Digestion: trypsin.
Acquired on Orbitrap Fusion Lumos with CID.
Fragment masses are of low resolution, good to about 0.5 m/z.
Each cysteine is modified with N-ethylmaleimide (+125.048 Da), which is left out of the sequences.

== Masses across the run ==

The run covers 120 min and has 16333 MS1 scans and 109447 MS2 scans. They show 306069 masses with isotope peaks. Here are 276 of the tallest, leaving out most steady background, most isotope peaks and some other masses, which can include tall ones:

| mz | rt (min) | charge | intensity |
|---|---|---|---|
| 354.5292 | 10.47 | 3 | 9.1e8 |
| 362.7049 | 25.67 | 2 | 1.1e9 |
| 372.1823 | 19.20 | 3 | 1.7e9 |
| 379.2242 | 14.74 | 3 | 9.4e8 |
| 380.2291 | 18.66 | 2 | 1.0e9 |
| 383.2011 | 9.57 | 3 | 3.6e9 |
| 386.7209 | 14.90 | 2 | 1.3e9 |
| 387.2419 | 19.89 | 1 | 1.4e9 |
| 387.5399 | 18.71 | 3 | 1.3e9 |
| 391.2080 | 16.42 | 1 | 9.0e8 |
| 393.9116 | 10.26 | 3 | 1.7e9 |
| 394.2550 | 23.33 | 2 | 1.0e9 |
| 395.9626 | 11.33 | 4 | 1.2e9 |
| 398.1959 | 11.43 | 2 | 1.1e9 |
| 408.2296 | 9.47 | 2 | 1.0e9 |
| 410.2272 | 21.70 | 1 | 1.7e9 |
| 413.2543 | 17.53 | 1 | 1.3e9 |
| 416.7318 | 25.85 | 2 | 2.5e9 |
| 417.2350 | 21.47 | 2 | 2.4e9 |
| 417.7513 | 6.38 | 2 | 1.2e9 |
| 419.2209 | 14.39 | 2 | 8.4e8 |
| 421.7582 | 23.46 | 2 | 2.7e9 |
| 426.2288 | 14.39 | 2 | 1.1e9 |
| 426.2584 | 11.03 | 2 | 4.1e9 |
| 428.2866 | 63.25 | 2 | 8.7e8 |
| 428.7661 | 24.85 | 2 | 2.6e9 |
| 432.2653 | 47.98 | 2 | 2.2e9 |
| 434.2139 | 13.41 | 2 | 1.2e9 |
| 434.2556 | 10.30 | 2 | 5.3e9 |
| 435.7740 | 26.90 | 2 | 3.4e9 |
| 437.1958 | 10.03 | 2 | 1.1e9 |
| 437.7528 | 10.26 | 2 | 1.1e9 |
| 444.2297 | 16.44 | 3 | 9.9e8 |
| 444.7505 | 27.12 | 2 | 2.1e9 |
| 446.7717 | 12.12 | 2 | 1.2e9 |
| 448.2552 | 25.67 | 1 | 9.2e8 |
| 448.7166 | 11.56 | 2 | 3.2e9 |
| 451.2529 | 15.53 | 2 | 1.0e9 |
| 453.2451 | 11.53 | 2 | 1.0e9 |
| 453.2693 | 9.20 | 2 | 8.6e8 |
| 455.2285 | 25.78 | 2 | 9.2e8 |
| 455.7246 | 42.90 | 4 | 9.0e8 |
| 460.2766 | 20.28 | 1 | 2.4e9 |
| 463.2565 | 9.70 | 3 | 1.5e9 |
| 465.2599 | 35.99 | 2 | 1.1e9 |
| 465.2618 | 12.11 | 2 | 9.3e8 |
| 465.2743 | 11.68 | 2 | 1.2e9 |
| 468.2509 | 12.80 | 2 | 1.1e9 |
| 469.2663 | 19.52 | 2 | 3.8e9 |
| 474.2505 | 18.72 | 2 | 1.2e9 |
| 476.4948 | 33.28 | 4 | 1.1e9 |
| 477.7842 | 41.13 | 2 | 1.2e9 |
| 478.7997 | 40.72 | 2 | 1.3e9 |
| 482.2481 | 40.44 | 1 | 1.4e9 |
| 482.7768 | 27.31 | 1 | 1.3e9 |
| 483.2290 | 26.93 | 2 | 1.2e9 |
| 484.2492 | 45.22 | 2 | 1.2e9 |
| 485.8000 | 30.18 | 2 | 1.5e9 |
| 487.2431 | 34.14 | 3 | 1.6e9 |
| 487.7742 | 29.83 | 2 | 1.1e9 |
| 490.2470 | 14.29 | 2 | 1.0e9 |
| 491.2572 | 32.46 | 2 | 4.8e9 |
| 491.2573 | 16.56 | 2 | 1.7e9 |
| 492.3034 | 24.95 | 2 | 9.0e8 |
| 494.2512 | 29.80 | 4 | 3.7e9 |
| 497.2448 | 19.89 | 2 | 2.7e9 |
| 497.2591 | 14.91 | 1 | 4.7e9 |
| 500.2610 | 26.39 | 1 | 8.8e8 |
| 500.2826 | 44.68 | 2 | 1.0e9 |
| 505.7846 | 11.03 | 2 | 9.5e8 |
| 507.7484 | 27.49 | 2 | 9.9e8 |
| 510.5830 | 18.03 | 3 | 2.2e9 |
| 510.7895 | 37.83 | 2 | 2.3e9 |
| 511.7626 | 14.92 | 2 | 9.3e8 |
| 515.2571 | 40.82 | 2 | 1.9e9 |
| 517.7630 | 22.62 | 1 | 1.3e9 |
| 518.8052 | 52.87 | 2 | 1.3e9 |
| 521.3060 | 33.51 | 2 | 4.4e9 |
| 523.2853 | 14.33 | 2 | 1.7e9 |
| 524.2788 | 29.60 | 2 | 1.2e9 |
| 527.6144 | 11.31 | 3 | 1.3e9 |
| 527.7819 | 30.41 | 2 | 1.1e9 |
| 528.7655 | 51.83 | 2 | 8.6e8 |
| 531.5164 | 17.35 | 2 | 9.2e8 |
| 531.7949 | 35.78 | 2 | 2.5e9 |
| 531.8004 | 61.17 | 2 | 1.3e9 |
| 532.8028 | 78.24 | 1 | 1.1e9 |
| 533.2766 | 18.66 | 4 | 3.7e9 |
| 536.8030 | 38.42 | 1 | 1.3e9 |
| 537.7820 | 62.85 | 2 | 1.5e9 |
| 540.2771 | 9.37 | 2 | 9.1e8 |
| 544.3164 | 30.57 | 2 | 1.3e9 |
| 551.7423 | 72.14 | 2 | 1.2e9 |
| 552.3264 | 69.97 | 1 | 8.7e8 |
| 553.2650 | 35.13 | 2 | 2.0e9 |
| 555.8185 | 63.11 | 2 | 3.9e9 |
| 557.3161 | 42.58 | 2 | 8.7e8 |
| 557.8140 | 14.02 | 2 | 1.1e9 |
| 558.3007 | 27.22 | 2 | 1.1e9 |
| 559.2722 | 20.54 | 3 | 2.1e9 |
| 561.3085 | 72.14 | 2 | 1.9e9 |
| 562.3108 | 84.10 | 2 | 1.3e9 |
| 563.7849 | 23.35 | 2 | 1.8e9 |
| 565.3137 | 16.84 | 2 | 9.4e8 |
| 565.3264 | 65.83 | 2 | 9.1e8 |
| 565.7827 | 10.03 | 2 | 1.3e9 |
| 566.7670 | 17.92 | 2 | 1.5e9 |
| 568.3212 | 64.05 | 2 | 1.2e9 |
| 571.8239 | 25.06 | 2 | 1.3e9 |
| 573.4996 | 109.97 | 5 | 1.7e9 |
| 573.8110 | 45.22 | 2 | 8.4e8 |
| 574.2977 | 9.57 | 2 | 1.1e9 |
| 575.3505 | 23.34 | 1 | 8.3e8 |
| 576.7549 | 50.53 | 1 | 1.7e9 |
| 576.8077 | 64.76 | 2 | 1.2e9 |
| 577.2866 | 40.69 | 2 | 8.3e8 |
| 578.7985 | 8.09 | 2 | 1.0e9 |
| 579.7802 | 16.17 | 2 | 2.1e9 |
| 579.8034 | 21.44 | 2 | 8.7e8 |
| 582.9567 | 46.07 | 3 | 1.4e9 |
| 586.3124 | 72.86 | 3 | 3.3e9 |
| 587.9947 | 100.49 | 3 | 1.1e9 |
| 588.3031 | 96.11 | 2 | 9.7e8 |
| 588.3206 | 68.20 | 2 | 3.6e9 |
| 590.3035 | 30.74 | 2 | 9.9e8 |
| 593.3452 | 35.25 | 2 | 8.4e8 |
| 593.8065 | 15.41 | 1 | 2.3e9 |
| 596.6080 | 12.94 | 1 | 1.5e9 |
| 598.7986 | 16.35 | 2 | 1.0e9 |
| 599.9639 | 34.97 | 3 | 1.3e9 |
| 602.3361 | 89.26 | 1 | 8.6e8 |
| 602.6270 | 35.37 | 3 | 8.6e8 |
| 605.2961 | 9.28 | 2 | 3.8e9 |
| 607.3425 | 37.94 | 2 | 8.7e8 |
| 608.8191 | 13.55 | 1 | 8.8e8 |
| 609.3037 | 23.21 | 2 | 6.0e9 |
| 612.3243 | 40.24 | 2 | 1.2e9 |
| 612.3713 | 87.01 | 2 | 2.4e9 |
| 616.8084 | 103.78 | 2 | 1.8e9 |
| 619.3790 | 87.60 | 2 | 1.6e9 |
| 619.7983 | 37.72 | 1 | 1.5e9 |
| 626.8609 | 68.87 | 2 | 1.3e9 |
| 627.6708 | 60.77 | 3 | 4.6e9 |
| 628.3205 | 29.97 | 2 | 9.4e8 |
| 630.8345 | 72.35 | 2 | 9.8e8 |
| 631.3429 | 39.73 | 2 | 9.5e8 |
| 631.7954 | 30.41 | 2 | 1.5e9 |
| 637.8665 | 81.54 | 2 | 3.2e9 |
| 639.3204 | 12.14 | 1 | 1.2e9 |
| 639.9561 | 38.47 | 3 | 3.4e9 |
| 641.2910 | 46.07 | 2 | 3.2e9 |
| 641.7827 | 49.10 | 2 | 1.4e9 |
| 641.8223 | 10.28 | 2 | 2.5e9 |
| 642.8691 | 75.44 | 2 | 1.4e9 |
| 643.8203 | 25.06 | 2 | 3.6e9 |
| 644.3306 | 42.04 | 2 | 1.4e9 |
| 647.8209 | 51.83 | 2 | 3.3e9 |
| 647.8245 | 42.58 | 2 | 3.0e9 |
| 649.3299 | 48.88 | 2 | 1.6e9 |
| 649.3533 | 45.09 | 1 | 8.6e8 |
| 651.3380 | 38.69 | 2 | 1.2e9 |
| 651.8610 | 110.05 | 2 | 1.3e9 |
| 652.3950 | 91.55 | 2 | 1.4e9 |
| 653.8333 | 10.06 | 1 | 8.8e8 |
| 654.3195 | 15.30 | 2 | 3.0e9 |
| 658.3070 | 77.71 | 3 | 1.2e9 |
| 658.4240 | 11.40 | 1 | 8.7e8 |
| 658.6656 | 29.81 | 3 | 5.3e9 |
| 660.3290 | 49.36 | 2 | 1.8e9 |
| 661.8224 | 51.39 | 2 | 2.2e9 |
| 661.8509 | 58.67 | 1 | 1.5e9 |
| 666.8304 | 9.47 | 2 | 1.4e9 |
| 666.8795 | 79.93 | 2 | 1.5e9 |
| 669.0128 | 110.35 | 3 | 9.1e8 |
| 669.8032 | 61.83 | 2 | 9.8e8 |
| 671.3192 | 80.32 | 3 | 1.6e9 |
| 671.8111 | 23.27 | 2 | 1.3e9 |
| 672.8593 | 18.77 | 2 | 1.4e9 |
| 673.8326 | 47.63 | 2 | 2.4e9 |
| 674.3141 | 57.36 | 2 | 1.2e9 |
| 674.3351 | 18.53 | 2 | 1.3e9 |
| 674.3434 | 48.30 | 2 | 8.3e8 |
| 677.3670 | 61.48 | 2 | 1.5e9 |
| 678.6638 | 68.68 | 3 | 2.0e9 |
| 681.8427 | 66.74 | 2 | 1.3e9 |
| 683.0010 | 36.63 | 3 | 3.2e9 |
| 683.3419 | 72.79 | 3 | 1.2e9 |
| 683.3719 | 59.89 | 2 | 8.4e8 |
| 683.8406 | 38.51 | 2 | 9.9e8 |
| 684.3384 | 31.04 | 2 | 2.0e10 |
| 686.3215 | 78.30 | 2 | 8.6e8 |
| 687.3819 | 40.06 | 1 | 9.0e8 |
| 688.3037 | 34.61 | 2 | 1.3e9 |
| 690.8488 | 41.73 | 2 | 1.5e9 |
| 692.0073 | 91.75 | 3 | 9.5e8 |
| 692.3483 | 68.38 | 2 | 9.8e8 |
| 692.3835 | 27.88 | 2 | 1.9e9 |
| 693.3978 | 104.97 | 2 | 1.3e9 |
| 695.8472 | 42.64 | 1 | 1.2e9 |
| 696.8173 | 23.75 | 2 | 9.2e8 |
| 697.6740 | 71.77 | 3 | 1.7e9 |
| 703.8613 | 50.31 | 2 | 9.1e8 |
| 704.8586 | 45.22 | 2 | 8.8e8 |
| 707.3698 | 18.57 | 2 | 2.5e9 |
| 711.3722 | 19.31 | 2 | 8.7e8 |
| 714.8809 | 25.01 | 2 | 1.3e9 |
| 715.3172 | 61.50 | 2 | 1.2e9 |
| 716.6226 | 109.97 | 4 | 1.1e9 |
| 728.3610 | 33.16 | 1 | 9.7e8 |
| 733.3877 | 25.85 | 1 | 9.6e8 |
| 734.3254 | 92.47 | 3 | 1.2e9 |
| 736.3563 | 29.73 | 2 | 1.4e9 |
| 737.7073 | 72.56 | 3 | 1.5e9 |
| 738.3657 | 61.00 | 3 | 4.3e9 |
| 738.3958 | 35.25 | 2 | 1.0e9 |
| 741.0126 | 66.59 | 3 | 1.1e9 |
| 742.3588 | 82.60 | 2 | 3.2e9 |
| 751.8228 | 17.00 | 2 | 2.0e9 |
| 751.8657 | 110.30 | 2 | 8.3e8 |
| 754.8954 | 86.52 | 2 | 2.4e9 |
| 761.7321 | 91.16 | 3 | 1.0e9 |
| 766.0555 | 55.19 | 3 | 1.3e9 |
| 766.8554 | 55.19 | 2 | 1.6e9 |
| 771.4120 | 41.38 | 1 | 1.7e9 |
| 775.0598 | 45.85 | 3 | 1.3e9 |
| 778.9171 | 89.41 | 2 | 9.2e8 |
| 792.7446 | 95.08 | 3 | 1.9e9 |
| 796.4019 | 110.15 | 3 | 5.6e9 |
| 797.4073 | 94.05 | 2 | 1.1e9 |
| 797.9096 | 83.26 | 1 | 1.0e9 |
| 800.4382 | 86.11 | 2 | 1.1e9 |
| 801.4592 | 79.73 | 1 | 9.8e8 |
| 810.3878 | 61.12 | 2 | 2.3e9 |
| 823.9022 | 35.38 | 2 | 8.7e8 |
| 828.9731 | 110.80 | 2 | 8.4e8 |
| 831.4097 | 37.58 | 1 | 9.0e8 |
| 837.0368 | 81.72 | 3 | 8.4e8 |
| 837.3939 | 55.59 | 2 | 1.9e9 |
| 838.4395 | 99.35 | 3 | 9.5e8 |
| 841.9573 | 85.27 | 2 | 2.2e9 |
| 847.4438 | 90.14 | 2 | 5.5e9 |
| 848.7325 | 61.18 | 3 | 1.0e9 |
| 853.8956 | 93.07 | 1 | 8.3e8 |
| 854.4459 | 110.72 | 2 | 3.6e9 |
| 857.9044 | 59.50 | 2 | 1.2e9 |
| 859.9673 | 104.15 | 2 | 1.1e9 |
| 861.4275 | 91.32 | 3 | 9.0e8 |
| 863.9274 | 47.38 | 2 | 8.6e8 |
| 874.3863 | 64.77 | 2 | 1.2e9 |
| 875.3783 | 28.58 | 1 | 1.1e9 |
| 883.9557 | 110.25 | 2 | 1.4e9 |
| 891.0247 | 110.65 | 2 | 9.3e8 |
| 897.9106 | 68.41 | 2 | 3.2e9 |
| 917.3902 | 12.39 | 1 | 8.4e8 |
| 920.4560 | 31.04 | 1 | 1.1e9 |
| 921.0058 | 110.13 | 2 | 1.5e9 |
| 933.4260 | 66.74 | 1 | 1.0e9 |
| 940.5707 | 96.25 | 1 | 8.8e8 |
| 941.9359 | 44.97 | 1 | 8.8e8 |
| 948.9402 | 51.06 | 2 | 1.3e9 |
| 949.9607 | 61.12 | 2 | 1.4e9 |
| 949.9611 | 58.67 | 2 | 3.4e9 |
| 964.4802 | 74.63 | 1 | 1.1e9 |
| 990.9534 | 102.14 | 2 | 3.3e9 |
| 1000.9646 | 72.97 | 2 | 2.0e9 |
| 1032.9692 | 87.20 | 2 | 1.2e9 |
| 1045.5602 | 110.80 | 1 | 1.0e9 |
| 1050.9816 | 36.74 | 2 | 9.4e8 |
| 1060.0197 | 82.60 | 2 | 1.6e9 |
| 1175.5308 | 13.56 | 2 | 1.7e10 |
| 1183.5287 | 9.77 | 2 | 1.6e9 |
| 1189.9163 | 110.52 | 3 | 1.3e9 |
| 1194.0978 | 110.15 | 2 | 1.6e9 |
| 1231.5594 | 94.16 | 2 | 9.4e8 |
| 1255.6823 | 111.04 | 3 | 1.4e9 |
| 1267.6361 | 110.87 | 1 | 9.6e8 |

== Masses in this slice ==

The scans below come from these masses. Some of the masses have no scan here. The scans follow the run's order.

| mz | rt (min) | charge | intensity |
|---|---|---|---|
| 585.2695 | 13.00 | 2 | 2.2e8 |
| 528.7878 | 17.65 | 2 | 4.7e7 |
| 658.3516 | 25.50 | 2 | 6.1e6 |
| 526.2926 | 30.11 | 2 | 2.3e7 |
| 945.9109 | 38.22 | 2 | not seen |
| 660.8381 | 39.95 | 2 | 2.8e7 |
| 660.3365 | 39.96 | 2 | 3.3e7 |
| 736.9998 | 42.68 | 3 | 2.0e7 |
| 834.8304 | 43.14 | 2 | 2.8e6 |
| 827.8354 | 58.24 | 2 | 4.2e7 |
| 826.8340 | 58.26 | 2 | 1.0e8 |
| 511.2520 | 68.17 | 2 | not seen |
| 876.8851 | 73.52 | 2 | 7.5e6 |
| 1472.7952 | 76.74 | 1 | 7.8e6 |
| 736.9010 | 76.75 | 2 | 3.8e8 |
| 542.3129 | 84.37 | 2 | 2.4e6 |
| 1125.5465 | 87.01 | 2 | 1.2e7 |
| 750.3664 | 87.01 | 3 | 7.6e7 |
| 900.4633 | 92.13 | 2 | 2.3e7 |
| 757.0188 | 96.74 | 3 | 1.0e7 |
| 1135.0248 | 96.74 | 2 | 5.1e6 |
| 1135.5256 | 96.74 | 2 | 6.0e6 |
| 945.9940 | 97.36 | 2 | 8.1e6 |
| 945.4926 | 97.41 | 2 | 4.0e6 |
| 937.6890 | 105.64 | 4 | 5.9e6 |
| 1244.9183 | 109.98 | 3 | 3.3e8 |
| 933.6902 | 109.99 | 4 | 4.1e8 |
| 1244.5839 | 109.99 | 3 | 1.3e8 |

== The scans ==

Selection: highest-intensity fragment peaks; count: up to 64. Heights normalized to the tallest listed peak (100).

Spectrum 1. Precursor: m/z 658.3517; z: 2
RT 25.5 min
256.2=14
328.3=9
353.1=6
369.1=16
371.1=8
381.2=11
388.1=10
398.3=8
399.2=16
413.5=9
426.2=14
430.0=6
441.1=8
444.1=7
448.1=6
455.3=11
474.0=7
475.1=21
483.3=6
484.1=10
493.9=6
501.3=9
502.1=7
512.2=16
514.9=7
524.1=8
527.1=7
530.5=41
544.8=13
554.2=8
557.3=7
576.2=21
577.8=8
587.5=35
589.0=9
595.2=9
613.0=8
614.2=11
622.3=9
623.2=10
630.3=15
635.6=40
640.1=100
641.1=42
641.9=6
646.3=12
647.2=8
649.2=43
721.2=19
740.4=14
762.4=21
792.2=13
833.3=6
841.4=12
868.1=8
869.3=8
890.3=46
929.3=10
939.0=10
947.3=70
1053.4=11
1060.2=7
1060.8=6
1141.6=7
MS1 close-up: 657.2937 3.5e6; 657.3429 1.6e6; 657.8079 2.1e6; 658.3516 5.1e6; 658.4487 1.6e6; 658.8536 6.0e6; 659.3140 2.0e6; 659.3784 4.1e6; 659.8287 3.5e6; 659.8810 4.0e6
What each peak is: 388.1 y3+ +NVR | 475.1 y4+ +S | 576.2 y5+ +T | 762.4 y7+ +DA | 833.3 y8+ +A | 890.3 y9+ +G | 947.3 y10+ +G | 530.5 y11++ +I | 587.5 y12++ +I | 256.2 b3+ +AAI | 369.1 b4+ +I | 426.2 b5+ +G | 483.3 b6+ +G | 554.2 b7+ +A | 740.4 b9+ +DA | 841.4 b10+ +T | 1141.6 b13+ +SNV | 371.1 y3-NH3+ | 630.3 y6-NH3+ | 398.3 a5+ | 455.3 a6+ | 649.2 parent-H2O++
Top hit: AAIIGGADATSNVR
Reliability: confident, 99%

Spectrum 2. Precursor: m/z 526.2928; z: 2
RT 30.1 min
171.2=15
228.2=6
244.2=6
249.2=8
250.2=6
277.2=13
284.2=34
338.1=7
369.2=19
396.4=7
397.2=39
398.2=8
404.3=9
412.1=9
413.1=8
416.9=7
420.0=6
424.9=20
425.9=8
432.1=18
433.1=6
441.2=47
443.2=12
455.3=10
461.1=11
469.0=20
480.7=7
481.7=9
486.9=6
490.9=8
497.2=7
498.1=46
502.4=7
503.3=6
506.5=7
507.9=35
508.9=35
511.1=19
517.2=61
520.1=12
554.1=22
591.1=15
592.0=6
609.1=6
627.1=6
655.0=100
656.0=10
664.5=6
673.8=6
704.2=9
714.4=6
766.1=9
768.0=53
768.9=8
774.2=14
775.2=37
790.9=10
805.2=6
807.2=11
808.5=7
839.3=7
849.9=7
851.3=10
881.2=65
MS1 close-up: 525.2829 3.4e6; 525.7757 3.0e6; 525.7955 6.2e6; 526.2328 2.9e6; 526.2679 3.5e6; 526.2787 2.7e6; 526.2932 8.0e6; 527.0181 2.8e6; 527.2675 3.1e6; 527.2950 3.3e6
What each peak is: 338.1 y2+ +YR | 424.9 y3+ +S | 554.1 y4+ +E | 655.0 y5+ +T | 768.0 y6+ +I | 881.2 y7+ +L | 441.2 y7++ | 171.2 b2+ +AV | 284.2 b3+ +L | 397.2 b4+ +I | 498.1 b5+ +T | 627.1 b6+ +E | 714.4 b7+ +S | 481.7 y8-H2O++ | 609.1 b6-H2O+ | 517.2 parent-H2O++ | 398.2 b4+ isotope | 425.9 y3+ isotope | 656.0 y5+ isotope | 768.9 y6+ isotope
Top hit: AVLITESYR
Reliability: confident, 99%

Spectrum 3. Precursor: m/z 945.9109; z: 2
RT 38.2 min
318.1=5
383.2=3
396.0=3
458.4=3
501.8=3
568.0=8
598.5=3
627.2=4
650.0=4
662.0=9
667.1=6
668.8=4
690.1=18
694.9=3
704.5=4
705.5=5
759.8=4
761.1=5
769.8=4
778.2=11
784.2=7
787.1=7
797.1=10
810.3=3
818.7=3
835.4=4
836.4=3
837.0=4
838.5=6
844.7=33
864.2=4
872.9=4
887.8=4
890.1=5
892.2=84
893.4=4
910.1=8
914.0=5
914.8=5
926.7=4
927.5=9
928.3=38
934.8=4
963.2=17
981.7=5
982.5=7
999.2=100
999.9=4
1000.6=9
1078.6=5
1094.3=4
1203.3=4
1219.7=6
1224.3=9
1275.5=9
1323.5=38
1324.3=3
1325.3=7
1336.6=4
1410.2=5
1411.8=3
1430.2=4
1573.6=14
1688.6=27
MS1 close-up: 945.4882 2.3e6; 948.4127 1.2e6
What each peak is: 568.0 y5+ | 667.1 y6+ +V | 892.2 y8+ +PQ | 963.2 y9+ +A | 1094.3 y10+ +M | 797.1 b7+ | 928.3 b8+ +M | 999.2 b9+ +A | 1224.3 b11+ +PQ | 1323.5 b12+ +V | 662.0 b12++ | 1573.6 b14+ +SY | 1688.6 b15+ +D | 844.7 b15++ | 778.2 y7-NH3+ | 910.1 b8-H2O+
Top hit: HNGM(ox)VNQMAPQVSYDPS
Reliability: confident, 98%

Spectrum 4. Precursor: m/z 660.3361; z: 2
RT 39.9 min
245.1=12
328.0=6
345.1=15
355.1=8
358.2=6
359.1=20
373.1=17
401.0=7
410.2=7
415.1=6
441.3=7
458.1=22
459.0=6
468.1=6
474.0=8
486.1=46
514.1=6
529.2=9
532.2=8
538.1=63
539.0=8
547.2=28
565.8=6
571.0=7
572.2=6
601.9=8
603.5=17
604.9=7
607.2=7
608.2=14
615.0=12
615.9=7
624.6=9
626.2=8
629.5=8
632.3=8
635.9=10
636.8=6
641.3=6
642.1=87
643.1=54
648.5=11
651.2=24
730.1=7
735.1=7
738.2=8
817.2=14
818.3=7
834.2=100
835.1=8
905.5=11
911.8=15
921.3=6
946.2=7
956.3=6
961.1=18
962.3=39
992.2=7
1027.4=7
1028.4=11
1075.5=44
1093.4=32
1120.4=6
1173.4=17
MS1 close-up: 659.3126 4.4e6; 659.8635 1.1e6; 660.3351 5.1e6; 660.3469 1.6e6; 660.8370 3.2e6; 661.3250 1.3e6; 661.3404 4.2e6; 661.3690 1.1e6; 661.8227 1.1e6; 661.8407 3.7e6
What each peak is: 359.1 y3+ +PDK | 834.2 y7+ | 905.5 y8+ +A | 962.3 y9+ +G | 1075.5 y10+ +L | 538.1 y10++ | 245.1 b2+ +IM | 358.2 b3+ +L | 415.1 b4+ +G | 486.1 b5+ +A | 961.1 b9+ | 1173.4 b11+ +PD | 817.2 y7-NH3+ | 529.2 y10-H2O++ | 468.1 b5-H2O+ | 458.1 a5+ | 651.2 parent-H2O++ | 818.3 y7-NH3+ isotope | 835.1 y7+ isotope
Top hit: IMLGAPYSQPDK
Reliability: confident, 99%

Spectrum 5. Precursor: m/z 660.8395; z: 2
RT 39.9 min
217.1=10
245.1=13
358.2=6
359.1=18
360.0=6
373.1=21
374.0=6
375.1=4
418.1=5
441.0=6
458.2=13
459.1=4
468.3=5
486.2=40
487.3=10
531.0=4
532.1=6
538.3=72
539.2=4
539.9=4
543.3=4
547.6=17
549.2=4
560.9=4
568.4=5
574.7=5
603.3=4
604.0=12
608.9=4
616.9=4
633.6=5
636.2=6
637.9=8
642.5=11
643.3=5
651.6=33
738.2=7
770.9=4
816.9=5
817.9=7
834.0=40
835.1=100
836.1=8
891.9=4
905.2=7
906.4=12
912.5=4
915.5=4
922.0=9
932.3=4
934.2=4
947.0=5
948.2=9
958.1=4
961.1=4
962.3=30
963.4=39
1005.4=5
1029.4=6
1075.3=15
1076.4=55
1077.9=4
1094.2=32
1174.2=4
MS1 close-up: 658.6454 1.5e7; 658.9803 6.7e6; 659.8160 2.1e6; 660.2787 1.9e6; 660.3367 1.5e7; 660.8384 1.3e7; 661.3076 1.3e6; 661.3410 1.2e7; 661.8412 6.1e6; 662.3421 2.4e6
What each peak is: 359.1 y3+ +PDK | 834.0 y7+ | 905.2 y8+ +A | 962.3 y9+ +G | 1075.3 y10+ +L | 538.3 y10++ | 604.0 y11++ +M | 245.1 b2+ +IM | 358.2 b3+ +L | 486.2 b5+ +GA | 468.3 b5-H2O+ | 217.1 a2+ | 458.2 a5+ | 651.6 parent-H2O++ | 360.0 y3+ isotope
Top hit: IMLGAPYSQPDK selected as M+1
Reliability: confident, 99%

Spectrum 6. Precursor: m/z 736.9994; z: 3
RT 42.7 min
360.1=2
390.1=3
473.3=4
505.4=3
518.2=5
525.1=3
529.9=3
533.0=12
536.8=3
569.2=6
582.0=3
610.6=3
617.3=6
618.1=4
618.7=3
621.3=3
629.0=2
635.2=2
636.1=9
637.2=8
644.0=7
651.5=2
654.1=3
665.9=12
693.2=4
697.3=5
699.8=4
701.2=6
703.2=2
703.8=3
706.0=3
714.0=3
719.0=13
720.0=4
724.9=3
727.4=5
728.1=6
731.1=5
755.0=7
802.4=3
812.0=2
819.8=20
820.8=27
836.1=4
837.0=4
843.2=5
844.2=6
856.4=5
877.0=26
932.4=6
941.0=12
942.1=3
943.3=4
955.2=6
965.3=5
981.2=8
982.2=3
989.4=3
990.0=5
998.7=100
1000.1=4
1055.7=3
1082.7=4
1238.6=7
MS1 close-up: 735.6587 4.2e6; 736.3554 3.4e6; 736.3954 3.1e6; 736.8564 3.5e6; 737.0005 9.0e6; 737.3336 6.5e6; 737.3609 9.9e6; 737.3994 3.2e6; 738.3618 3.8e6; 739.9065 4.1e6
What each peak is: 536.8 y9++ | 697.3 y12++ +GTY | 755.0 y13++ +D | 820.8 y14++ +M | 877.0 y15++ +L | 998.7 y17++ +DQ | 665.9 y17+++ | 941.0 y16++ or b17-H2O++
Top hit: VIDQLMDGTYAHGDHNMYK selected as M+1
Reliability: confident, 98%

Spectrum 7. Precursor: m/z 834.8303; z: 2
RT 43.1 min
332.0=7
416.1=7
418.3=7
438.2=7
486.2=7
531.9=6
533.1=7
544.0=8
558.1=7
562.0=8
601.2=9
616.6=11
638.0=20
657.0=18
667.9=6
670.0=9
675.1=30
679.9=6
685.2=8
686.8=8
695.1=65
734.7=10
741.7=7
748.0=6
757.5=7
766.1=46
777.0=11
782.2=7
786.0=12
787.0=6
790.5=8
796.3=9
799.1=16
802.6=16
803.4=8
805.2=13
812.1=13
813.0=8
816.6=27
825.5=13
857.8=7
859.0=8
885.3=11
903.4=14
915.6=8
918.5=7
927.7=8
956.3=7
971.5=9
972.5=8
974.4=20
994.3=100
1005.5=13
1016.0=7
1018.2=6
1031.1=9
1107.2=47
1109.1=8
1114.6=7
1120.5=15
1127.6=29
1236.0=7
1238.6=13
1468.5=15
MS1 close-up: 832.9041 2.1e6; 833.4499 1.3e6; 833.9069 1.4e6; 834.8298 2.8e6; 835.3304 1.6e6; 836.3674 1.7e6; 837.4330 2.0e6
What each peak is: 638.0 y6+ | 695.1 y7+ +G | 766.1 y8+ +A | 994.3 y9+ +C | 1107.2 y10+ +L | 1468.5 y13+ +DDM | 734.7 y13++ | 562.0 b5+ | 675.1 b6+ +L | 903.4 b7+ +C | 974.4 b8+ +A | 1031.1 b9+ +G | 544.0 b5-H2O+ | 657.0 b6-H2O+ | 885.3 b7-H2O+ | 956.3 b8-H2O+ | 825.5 parent-H2O++
Top hit: VTDDMLCAGDM(ox)DGGK
Reliability: confident, 99%

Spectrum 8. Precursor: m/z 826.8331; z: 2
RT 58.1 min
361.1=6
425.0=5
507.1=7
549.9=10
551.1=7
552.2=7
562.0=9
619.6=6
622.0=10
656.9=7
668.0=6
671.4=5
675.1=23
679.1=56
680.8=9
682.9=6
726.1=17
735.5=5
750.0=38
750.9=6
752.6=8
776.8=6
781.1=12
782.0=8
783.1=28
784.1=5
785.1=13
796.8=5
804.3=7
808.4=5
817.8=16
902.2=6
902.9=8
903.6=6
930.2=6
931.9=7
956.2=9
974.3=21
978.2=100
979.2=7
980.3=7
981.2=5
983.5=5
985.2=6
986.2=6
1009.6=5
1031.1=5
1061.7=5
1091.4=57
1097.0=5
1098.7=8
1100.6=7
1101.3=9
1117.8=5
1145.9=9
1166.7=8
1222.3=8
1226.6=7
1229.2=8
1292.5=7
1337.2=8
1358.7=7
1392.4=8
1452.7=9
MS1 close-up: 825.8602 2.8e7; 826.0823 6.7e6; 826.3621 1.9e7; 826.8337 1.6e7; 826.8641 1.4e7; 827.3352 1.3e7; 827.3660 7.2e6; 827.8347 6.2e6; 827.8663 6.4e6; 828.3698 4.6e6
Against scan 7, the neutral mass is about 15.99 Da lighter. The peaks in common include scan 7's b5+, b6+, b8+ and b9+. Moved by the same mass: that scan's y6+ to 622.0, y7+ to 679.1, y8+ to 750.0, y9+ to 978.2, y10+ to 1091.4.
What each peak is: 507.1 y5+ | 622.0 y6+ +D | 679.1 y7+ +G | 750.0 y8+ +A | 978.2 y9+ +C | 1091.4 y10+ +L | 1222.3 y11+ +M | 1337.2 y12+ +D | 1452.7 y13+ +D | 562.0 b5+ | 675.1 b6+ +L | 974.3 b8+ +CA | 1031.1 b9+ +G | 1392.4 b12+ +DMD | 956.2 b8-H2O+ | 817.8 parent-H2O++ | 750.9 y8+ isotope | 979.2 y9+ isotope
Top hit: VTDDMLCAGDMDGGK
Reliability: confident, 99%

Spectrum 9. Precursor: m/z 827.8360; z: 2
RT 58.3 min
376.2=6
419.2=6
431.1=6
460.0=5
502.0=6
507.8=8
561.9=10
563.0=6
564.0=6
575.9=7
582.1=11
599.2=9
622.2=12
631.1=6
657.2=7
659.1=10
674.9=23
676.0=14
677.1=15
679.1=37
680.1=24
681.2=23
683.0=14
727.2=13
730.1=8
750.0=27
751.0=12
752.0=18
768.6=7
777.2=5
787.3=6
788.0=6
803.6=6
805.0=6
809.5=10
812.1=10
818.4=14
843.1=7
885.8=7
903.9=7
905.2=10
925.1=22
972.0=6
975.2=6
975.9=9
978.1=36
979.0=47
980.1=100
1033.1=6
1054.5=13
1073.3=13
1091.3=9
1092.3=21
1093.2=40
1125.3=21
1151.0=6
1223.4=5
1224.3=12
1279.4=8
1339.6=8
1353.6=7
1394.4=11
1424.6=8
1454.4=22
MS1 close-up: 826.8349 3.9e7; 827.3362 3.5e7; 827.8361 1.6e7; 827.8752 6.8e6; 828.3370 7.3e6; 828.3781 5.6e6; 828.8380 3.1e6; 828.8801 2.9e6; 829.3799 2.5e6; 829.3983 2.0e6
What each peak is: 622.2 y6+ | 679.1 y7+ +G | 750.0 y8+ +A | 978.1 y9+ +C | 1091.3 y10+ +L | 777.2 y14++ | 431.1 b4+ | 561.9 b5+ +M | 674.9 b6+ +L | 1073.3 y10-H2O+ | 657.2 b6-H2O+ | 818.4 parent-NH3++ | 751.0 y8+ isotope
Top hit: VTDDMLCAGDMDGGK selected as M+2
Reliability: confident, 99%

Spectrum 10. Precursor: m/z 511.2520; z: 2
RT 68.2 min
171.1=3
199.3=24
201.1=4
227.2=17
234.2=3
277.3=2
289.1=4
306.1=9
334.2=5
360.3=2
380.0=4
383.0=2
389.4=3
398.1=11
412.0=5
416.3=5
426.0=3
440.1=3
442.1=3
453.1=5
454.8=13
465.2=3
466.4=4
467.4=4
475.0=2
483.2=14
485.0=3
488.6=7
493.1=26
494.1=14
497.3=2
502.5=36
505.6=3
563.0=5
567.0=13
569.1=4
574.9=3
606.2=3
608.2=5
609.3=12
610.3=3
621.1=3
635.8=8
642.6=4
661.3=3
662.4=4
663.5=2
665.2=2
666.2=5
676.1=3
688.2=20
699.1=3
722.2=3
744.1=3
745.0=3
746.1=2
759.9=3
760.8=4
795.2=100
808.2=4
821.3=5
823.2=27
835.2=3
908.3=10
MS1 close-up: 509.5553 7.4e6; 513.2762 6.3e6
What each peak is: 306.1 y2+ +MR | 453.1 y3+ +F | 567.0 y4+ +N | 795.2 y5+ +C | 398.1 y5++ | 908.3 y6+ +L | 454.8 y6++ | 227.2 b2+ +LL | 569.1 b4+ +CN | 699.1 b5-NH3+ | 199.3 a2+ | 688.2 a5+ | 502.5 parent-H2O++
Top hit: LLCNFMR
Reliability: confident, 98%

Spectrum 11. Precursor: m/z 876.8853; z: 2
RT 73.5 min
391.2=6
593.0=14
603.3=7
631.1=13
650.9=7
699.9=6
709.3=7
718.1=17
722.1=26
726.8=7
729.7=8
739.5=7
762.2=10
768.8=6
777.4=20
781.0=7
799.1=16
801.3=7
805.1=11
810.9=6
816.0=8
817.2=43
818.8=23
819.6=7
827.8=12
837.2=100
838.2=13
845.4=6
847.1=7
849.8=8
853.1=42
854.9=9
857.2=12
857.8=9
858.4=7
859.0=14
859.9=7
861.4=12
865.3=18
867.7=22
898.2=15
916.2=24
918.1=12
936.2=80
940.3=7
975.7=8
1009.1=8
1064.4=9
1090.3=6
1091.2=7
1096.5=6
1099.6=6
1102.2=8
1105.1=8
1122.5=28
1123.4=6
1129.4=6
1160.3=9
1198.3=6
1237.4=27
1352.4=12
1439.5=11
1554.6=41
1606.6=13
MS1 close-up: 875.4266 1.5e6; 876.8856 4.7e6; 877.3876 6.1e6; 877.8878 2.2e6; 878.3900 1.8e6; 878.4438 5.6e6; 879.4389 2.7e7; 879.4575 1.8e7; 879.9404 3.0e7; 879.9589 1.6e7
What each peak is: 391.2 y3+ +LMK | 593.0 y5+ +DS | 722.1 y6+ +E | 837.2 y7+ +D | 936.2 y8+ +V | 1122.5 y9+ +W | 1237.4 y10+ +D | 1352.4 y11+ +D | 1439.5 y12+ +S | 1554.6 y13+ +D | 631.1 b6+ | 817.2 b7+ +W | 916.2 b8+ +V | 1160.3 b10+ +DE | 1606.6 b14+ | 768.8 y13-H2O++ | 799.1 b7-H2O+ | 898.2 b8-H2O+ | 603.3 a6+ | 867.7 parent-H2O++ | 838.2 y7+ isotope | 1123.4 y9+ isotope
Top hit: VVDSDDWVDEDSLMK
Reliability: confident, 99%

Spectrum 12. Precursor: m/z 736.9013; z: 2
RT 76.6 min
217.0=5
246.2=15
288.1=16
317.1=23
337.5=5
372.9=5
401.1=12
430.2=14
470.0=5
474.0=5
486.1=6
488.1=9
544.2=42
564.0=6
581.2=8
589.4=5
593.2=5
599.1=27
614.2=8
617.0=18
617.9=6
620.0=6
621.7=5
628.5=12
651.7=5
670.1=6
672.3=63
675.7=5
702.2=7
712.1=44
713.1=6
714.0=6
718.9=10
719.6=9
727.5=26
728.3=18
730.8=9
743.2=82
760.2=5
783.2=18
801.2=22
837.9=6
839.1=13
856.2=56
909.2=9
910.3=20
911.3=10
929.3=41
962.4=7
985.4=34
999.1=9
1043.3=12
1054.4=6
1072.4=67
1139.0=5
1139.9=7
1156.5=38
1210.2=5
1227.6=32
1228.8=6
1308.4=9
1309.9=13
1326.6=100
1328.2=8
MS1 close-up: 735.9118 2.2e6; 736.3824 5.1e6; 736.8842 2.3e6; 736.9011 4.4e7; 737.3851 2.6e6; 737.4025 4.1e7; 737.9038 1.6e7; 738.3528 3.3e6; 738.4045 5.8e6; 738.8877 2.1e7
What each peak is: 246.2 y2+ +VK | 317.1 y3+ +A | 430.2 y4+ +L | 544.2 y5+ +N | 672.3 y6+ +Q | 743.2 y7+ +A | 856.2 y8+ +I | 985.4 y9+ +E | 1072.4 y10+ +S | 593.2 y11++ +L | 217.0 b2+ +SE | 288.1 b3+ +A | 401.1 b4+ +L | 488.1 b5+ +S | 617.0 b6+ +E | 801.2 b8+ +IA | 929.3 b9+ +Q | 1043.3 b10+ +N | 1156.5 b11+ +L | 1227.6 b12+ +A | 1326.6 b13+ +V | 1054.4 y10-H2O+ | 470.0 b5-H2O+ | 599.1 b6-H2O+ | 712.1 b7-H2O+ | 783.2 b8-H2O+ | 1308.4 b13-H2O+ | 372.9 a4+ | 702.2 a7+ | 727.5 parent-H2O++ | 617.9 b6+ isotope | 713.1 b7-H2O+ isotope
Top hit: SEALSEIAQNLAVK
Reliability: confident, 99%

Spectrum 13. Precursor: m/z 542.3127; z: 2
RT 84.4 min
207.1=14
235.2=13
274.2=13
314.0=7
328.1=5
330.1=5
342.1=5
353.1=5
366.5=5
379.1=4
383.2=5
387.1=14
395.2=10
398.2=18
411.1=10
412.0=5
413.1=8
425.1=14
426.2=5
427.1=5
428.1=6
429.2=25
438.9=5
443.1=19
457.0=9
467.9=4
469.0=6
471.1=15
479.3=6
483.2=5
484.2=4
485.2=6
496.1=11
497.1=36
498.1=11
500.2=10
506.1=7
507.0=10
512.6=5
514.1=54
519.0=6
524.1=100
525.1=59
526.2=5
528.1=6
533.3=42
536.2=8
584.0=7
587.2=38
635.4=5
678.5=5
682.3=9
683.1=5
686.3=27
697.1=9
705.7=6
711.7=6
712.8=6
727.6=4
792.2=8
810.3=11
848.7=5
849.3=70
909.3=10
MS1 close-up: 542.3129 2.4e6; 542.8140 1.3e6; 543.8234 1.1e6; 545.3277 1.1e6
What each peak is: 274.2 y2+ +VR | 387.1 y3+ +L | 500.2 y4+ +L | 587.2 y5+ +S | 686.3 y6+ +V | 849.3 y7+ +Y | 425.1 y7++ | 398.2 b3+ +SFY | 497.1 b4+ +V | 697.1 b6+ +SL | 810.3 b7+ +L | 909.3 b8+ +V | 483.2 y4-NH3+ | 533.3 parent-H2O++ | 498.1 b4+ isotope
Top hit: SFYVSLLVR
Reliability: confident, 99%

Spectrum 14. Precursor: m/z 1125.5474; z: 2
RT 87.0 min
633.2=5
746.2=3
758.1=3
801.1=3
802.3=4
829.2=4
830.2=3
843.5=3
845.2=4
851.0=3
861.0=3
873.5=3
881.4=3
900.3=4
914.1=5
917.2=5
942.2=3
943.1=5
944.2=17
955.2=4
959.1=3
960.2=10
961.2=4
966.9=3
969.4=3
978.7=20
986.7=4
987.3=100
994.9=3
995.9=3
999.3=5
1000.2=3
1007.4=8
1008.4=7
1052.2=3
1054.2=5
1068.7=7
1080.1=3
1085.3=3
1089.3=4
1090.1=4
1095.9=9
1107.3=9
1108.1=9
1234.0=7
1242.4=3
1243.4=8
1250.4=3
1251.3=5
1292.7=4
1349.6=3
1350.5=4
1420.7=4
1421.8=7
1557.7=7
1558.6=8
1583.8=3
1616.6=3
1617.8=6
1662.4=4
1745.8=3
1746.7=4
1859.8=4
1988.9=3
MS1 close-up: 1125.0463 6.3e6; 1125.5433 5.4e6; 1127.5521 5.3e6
What each peak is: 633.2 y5+ | 746.2 y6+ +L | 1007.4 y8+ +FN | 1250.4 y10+ +QD | 1349.6 y11+ +V | 1420.7 y12+ +A | 1557.7 y13+ +H | 881.4 y15++ +GF | 987.3 y17++ +PN | 829.2 b7+ | 900.3 b8+ +A | 999.3 b9+ +V | 1242.4 b11+ +QD | 1616.6 b14+ +FNL | 1745.8 b15+ +E | 1000.2 b9+ isotope | 1558.6 y13+ isotope
Top hit: IYPNGFHAVQDFNLEIEDK selected as M+1
Reliability: fairly confident, 85%
Also possible: IYPN(deam)GFHAVQDFNLEIEDK - doubtful, 5%
Either deamidation, or the instrument picked a heavier isotope.

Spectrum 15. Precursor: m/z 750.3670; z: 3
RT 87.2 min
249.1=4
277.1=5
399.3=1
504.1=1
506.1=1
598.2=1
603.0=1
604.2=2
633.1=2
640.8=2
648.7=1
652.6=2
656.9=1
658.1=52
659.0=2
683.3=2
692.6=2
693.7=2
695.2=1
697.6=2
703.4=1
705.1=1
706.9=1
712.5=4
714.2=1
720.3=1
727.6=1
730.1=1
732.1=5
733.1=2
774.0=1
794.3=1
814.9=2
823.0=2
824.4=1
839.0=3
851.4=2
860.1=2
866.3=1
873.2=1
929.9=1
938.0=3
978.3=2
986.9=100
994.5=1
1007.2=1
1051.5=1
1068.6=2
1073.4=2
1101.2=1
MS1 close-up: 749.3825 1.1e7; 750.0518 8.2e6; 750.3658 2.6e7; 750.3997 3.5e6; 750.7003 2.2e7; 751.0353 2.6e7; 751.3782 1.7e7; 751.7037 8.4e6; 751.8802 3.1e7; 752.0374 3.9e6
What each peak is: 860.1 y7+ | 986.9 y17++ | 658.1 y17+++ | 277.1 b2+ +IY | 249.1 a2+
Top hit: IYPNGFHAVQDFNLEIEDK
Reliability: confident, 99%

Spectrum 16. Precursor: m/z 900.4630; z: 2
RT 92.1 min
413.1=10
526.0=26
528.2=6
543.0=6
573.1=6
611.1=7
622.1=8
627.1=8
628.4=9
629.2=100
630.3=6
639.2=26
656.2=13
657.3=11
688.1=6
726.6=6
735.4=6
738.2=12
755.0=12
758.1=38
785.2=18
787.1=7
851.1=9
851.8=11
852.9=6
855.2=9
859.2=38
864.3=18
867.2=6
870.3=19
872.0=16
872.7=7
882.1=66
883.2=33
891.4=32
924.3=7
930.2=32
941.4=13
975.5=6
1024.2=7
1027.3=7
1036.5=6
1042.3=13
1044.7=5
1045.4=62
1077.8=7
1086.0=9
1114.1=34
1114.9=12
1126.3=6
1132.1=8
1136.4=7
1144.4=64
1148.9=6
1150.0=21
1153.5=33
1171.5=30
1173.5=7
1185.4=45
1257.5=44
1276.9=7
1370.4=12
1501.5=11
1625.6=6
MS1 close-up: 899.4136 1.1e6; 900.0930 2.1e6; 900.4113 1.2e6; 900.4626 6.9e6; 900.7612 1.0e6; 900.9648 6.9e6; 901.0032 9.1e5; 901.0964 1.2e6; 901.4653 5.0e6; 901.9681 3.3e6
What each peak is: 629.2 y5+ | 758.1 y6+ +E | 859.2 y7+ +T | 930.2 y8+ +A | 1045.4 y9+ +D | 1144.4 y10+ +V | 1257.5 y11+ +I | 1370.4 y12+ +L | 1501.5 y13+ +M | 543.0 b5+ | 656.2 b6+ +I | 755.0 b7+ +V | 870.3 b8+ +D | 941.4 b9+ +A | 1042.3 b10+ +T | 1171.5 b11+ +E | 1625.6 b15+ | 611.1 y5-H2O+ | 1027.3 y9-H2O+ | 1126.3 y10-H2O+ | 413.1 b4-NH3+ | 526.0 b5-NH3+ | 639.2 b6-NH3+ | 738.2 b7-NH3+ | 924.3 b9-NH3+ | 1024.2 b10-H2O+ | 1153.5 b11-H2O+ | 891.4 parent-H2O++ | 630.3 y5+ isotope
Top hit: QGIMLIVDATEPEEVR
Reliability: confident, 99%

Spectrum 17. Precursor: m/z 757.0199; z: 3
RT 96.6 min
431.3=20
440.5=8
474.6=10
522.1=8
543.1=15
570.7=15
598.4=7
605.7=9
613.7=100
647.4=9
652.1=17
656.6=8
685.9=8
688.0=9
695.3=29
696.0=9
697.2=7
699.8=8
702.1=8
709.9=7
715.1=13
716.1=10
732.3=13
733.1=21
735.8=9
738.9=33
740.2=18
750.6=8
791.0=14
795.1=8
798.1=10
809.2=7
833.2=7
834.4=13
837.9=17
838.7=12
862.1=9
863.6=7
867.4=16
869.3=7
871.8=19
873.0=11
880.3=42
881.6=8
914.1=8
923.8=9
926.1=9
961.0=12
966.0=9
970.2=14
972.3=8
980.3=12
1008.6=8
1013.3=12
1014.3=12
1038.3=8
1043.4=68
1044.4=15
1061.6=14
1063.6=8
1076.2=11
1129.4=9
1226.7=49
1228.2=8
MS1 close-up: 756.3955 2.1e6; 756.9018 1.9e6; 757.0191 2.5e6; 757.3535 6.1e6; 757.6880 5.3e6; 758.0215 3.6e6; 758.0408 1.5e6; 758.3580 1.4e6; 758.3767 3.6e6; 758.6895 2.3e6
What each peak is: 1129.4 y8+ | 1226.7 y9+ +P | 613.7 y9++ | 695.3 y10++ +Y | 733.1 b6+ | 880.3 b7+ +F | 1043.4 b8+ +Y | 522.1 b8++ | 570.7 b9++ +P | 809.2 b12++ +YQW | 980.3 b15++ +DLN | 652.1 y5+ or b10++ | 1044.4 b8+ isotope
Top hit: HYVMTTFYPYQWDLNYK
Reliability: confident, 99%

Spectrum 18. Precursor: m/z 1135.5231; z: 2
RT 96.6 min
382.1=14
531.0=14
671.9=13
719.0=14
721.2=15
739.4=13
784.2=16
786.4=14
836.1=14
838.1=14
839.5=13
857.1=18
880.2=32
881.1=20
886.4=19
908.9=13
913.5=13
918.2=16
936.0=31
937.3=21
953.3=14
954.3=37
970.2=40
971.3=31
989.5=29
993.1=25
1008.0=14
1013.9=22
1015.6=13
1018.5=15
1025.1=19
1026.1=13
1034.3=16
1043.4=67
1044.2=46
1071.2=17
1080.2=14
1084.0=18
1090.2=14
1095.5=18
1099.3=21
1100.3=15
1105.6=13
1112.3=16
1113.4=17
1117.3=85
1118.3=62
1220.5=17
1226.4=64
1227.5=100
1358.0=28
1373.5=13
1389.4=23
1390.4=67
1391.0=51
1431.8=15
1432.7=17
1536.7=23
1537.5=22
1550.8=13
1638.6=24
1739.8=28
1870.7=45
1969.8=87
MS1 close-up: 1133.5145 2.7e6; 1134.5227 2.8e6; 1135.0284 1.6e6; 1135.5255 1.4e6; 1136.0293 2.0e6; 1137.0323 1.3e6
What each peak is: 1227.5 y9+ | 1390.4 y10+ +Y | 1537.5 y11+ +F | 1638.6 y12+ +T | 1739.8 y13+ +T | 1870.7 y14+ +M | 936.0 y14++ | 1969.8 y15+ +V | 531.0 b4+ | 880.2 b7+ +TTF | 1043.4 b8+ +Y | 1113.4 y8-NH3+ | 1373.5 y10-NH3+ | 382.1 b3-H2O+ | 881.1 b7+ isotope | 1044.2 b8+ isotope
Top hit: HYVMTTFYPYQWDLN(deam)YK
Reliability: tentative, 45%
Also possible: HYVMTTFYPYQ(deam)WDLNYK - doubtful, 20%

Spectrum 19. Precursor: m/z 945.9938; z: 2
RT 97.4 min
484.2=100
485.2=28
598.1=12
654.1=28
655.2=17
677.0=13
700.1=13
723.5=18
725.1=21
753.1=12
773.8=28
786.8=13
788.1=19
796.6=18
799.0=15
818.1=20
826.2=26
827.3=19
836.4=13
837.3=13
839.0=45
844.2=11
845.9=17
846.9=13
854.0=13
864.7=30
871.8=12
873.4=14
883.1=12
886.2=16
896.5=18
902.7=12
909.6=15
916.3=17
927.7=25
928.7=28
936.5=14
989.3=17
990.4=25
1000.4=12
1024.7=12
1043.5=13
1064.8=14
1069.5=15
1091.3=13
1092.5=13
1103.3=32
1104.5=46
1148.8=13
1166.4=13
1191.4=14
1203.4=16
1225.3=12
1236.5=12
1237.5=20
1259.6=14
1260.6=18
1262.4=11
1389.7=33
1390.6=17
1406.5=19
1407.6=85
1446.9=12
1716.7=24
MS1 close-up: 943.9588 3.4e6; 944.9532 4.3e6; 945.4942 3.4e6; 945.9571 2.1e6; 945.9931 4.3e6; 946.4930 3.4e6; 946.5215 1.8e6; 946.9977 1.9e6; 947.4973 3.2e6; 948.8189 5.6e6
What each peak is: 484.2 y4+ | 654.1 y6+ +GL | 725.1 y7+ +A | 826.2 y8+ +T | 989.3 y9+ +Y | 1104.5 y10+ +N(deam) | 1203.4 y11+ +V | 1260.6 y12+ +G | 1389.7 y13+ +E | 854.0 y16++ +AMD | 1166.4 b11+ | 1237.5 b12+ +A | 1407.6 b14+ +GL | 1716.7 b17+ +PIV | 485.2 y4+ isotope | 1390.6 y13+ isotope
Top hit: ALAMDEGVN(deam)YTAGLPIVR
Reliability: fairly confident, 85%

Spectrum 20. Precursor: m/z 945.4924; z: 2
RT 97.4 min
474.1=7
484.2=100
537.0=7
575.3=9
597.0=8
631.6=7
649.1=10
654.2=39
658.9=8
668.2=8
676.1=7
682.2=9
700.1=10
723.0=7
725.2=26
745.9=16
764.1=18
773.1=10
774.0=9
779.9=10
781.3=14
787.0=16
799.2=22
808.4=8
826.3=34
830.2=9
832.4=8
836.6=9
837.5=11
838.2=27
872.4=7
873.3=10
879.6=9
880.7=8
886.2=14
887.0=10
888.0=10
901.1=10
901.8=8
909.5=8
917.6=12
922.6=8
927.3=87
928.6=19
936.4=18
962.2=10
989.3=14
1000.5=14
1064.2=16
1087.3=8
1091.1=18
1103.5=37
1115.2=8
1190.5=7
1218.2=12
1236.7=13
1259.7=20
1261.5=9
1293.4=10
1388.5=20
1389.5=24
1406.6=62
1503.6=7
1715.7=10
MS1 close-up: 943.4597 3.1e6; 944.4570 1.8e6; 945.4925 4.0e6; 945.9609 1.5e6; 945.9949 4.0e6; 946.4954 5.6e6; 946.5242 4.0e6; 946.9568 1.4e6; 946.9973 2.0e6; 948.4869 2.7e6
Compared with scan 19, this peptide measures about 1.00 Da lighter. Recurring here: scan 19's y4+, y6+, y7+, y8+ and y9+.
What each peak is: 484.2 y4+ | 597.0 y5+ +L | 654.2 y6+ +G | 725.2 y7+ +A | 826.3 y8+ +T | 989.3 y9+ +Y | 1103.5 y10+ +N | 1259.7 y12+ +GV | 1388.5 y13+ +E | 787.0 b8+ | 901.1 b9+ +N | 1064.2 b10+ +Y | 1293.4 b13+ +TAG | 1406.6 b14+ +L | 1715.7 b17+ +PIV | 808.4 y8-H2O+ | 1218.2 b12-H2O+ | 1389.5 b14-NH3+ | 474.1 a5+ | 873.3 a9+ | 936.4 parent-H2O++
Top hit: ALAMDEGVNYTAGLPIVR
Reliability: confident, 99%

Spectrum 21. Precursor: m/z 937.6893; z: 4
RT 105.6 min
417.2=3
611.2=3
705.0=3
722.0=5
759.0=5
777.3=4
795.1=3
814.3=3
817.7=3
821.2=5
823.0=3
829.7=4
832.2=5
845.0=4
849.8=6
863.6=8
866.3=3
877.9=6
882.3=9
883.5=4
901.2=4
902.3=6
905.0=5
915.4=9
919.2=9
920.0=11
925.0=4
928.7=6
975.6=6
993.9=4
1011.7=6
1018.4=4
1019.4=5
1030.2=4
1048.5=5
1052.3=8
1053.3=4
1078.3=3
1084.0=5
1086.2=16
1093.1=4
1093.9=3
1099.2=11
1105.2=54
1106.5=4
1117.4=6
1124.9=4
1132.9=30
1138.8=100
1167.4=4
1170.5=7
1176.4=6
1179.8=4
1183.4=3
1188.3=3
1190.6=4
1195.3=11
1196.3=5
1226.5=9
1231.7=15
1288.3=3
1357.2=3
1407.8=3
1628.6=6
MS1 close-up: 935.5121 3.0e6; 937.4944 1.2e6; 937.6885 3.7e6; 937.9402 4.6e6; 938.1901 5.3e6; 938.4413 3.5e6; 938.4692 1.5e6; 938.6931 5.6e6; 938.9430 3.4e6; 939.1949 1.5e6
What each peak is: 920.0 y15++ | 1231.7 y20++ | 1357.2 y22++ +HN | 1105.2 y28+++ | 882.3 b16++ | 1407.8 b24++ | 1099.2 y28-H2O+++ | 1132.9 y29-H2O+++ | 417.2 b4-H2O+
Top hit: YGITGTTEIVHNPSYEM(ox)LFEEETRPDLEGFEK
Reliability: confident, 99%

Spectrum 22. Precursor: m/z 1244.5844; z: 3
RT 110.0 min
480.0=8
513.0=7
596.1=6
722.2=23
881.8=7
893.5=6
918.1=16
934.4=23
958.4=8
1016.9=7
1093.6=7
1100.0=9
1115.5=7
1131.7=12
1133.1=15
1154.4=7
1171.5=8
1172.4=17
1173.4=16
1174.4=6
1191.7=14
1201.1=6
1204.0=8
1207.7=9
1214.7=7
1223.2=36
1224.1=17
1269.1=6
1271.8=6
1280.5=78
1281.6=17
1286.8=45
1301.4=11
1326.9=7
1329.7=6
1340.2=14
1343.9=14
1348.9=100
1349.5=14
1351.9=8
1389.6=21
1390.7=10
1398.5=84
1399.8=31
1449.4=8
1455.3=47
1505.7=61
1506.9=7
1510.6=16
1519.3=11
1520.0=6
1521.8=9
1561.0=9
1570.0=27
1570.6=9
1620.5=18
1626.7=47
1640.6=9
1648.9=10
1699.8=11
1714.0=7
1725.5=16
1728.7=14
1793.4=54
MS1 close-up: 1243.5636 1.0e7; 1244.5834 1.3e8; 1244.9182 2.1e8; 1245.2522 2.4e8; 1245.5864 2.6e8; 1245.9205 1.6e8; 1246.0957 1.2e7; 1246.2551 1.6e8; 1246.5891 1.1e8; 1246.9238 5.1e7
Relative to scan 21, this peptide measures about 16.00 Da lighter. The peaks in common include scan 21's b16++. Shifted by that mass, divided by the ion's charge: that scan's b24++ to 1399.8, y20++ to 1223.2, y22++ to 1348.9, y28+++ to 1100.0.
What each peak is: 480.0 y4+ | 722.2 y6+ +LE | 934.4 y8+ +PD | 596.1 y10++ +TR | 1449.4 y12+ +EE | 1725.5 y14+ +FE | 1131.7 y18++ | 1223.2 y20++ +PS | 1280.5 y21++ +N | 1348.9 y22++ +H | 1398.5 y23++ +V | 1455.3 y24++ +I | 1520.0 y25++ +E | 1570.0 y26++ +T | 1620.5 y27++ +T | 1648.9 y28++ +G | 1100.0 y28+++ | 1699.8 y29++ +T | 1171.5 y30+++ +I | 1172.4 b11+ | 1286.8 b12+ +N | 881.8 b16++ | 1399.8 b24++ | 1505.7 b26++ +PD | 1626.7 b28++ +LE | 1728.7 b30++ +GF | 1793.4 b31++ +E | 1340.2 y22-H2O++ | 1389.6 y23-H2O++ | 1510.6 y25-H2O++ | 1561.0 y26-H2O++ | 1154.4 b11-H2O+ | 1133.1 b20-H2O++ | 1173.4 b11+ isotope
Top hit: YGITGTTEIVHNPSYEMLFEEETRPDLEGFEK
Reliability: confident, 99%

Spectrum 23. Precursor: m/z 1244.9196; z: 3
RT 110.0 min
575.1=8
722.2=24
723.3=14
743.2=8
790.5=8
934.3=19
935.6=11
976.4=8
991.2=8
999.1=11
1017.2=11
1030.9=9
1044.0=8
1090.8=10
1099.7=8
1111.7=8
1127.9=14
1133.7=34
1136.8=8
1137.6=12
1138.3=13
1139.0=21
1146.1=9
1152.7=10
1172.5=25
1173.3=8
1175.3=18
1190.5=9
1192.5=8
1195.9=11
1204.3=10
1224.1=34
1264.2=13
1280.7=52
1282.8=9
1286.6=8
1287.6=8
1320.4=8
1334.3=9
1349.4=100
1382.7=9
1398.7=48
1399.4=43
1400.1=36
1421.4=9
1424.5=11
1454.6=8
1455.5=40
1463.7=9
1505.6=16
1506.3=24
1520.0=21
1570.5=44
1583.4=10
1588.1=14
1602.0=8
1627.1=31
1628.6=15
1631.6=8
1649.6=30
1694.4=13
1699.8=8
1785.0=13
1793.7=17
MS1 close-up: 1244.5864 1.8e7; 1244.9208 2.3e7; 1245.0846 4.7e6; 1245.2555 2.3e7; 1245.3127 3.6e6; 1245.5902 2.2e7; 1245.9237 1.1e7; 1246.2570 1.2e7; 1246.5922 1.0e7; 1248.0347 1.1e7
What each peak is: 722.2 y6+ | 934.3 y8+ +PD | 1320.4 y11+ +ETR | 1175.3 y19++ | 1280.7 y21++ +NP | 1349.4 y22++ +H | 1398.7 y23++ +V | 1455.5 y24++ +I | 1520.0 y25++ +E | 1570.5 y26++ +T | 1649.6 y28++ +GT | 1699.8 y29++ +T | 1133.7 y29+++ | 1785.0 y31++ +GI | 1172.5 b11+ | 1286.6 b12+ +N | 1399.4 b24++ | 1505.6 b26++ +PD | 1627.1 b28++ +LE | 1793.7 b31++ +GFE | 1195.9 b31+++ | 976.4 y16-H2O++ | 575.1 b6-H2O+ | 723.3 y6+ isotope | 1173.3 b11+ isotope | 1287.6 b12+ isotope
Top hit: YGITGTTEIVHNPSYEMLFEEETRPDLEGFEK selected as M+1
Reliability: confident, 98%

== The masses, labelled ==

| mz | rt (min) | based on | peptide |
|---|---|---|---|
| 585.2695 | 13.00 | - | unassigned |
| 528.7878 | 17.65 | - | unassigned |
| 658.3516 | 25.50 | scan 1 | AAIIGGADATSNVR |
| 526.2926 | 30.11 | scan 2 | AVLITESYR |
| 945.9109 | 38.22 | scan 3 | HNGM(ox)VNQMAPQVSYDPS |
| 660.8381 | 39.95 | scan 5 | IMLGAPYSQPDK selected as M+1 |
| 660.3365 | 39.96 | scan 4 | IMLGAPYSQPDK |
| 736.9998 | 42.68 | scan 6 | VIDQLMDGTYAHGDHNMYK selected as M+1 |
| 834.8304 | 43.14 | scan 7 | VTDDMLCAGDM(ox)DGGK |
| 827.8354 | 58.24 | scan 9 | VTDDMLCAGDMDGGK selected as M+2 |
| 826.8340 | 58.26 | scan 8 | VTDDMLCAGDMDGGK |
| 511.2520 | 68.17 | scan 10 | LLCNFMR |
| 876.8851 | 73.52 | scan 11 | VVDSDDWVDEDSLMK |
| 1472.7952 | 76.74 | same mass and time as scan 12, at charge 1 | SEALSEIAQNLAVK |
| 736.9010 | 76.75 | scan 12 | SEALSEIAQNLAVK |
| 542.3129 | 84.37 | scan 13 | SFYVSLLVR |
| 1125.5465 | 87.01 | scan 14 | IYPNGFHAVQDFNLEIEDK selected as M+1 |
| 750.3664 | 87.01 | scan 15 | IYPNGFHAVQDFNLEIEDK |
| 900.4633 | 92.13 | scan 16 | QGIMLIVDATEPEEVR |
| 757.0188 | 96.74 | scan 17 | HYVMTTFYPYQWDLNYK |
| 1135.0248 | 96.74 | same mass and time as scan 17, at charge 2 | HYVMTTFYPYQWDLNYK |
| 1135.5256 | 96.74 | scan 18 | HYVMTTFYPYQWDLN(deam)YK (only a guess) |
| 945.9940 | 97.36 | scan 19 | ALAMDEGVN(deam)YTAGLPIVR |
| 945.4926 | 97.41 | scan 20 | ALAMDEGVNYTAGLPIVR |
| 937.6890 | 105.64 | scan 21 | YGITGTTEIVHNPSYEM(ox)LFEEETRPDLEGFEK |
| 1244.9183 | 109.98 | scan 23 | YGITGTTEIVHNPSYEMLFEEETRPDLEGFEK selected as M+1 |
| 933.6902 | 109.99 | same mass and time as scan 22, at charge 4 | YGITGTTEIVHNPSYEMLFEEETRPDLEGFEK |
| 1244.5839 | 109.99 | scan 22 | YGITGTTEIVHNPSYEMLFEEETRPDLEGFEK |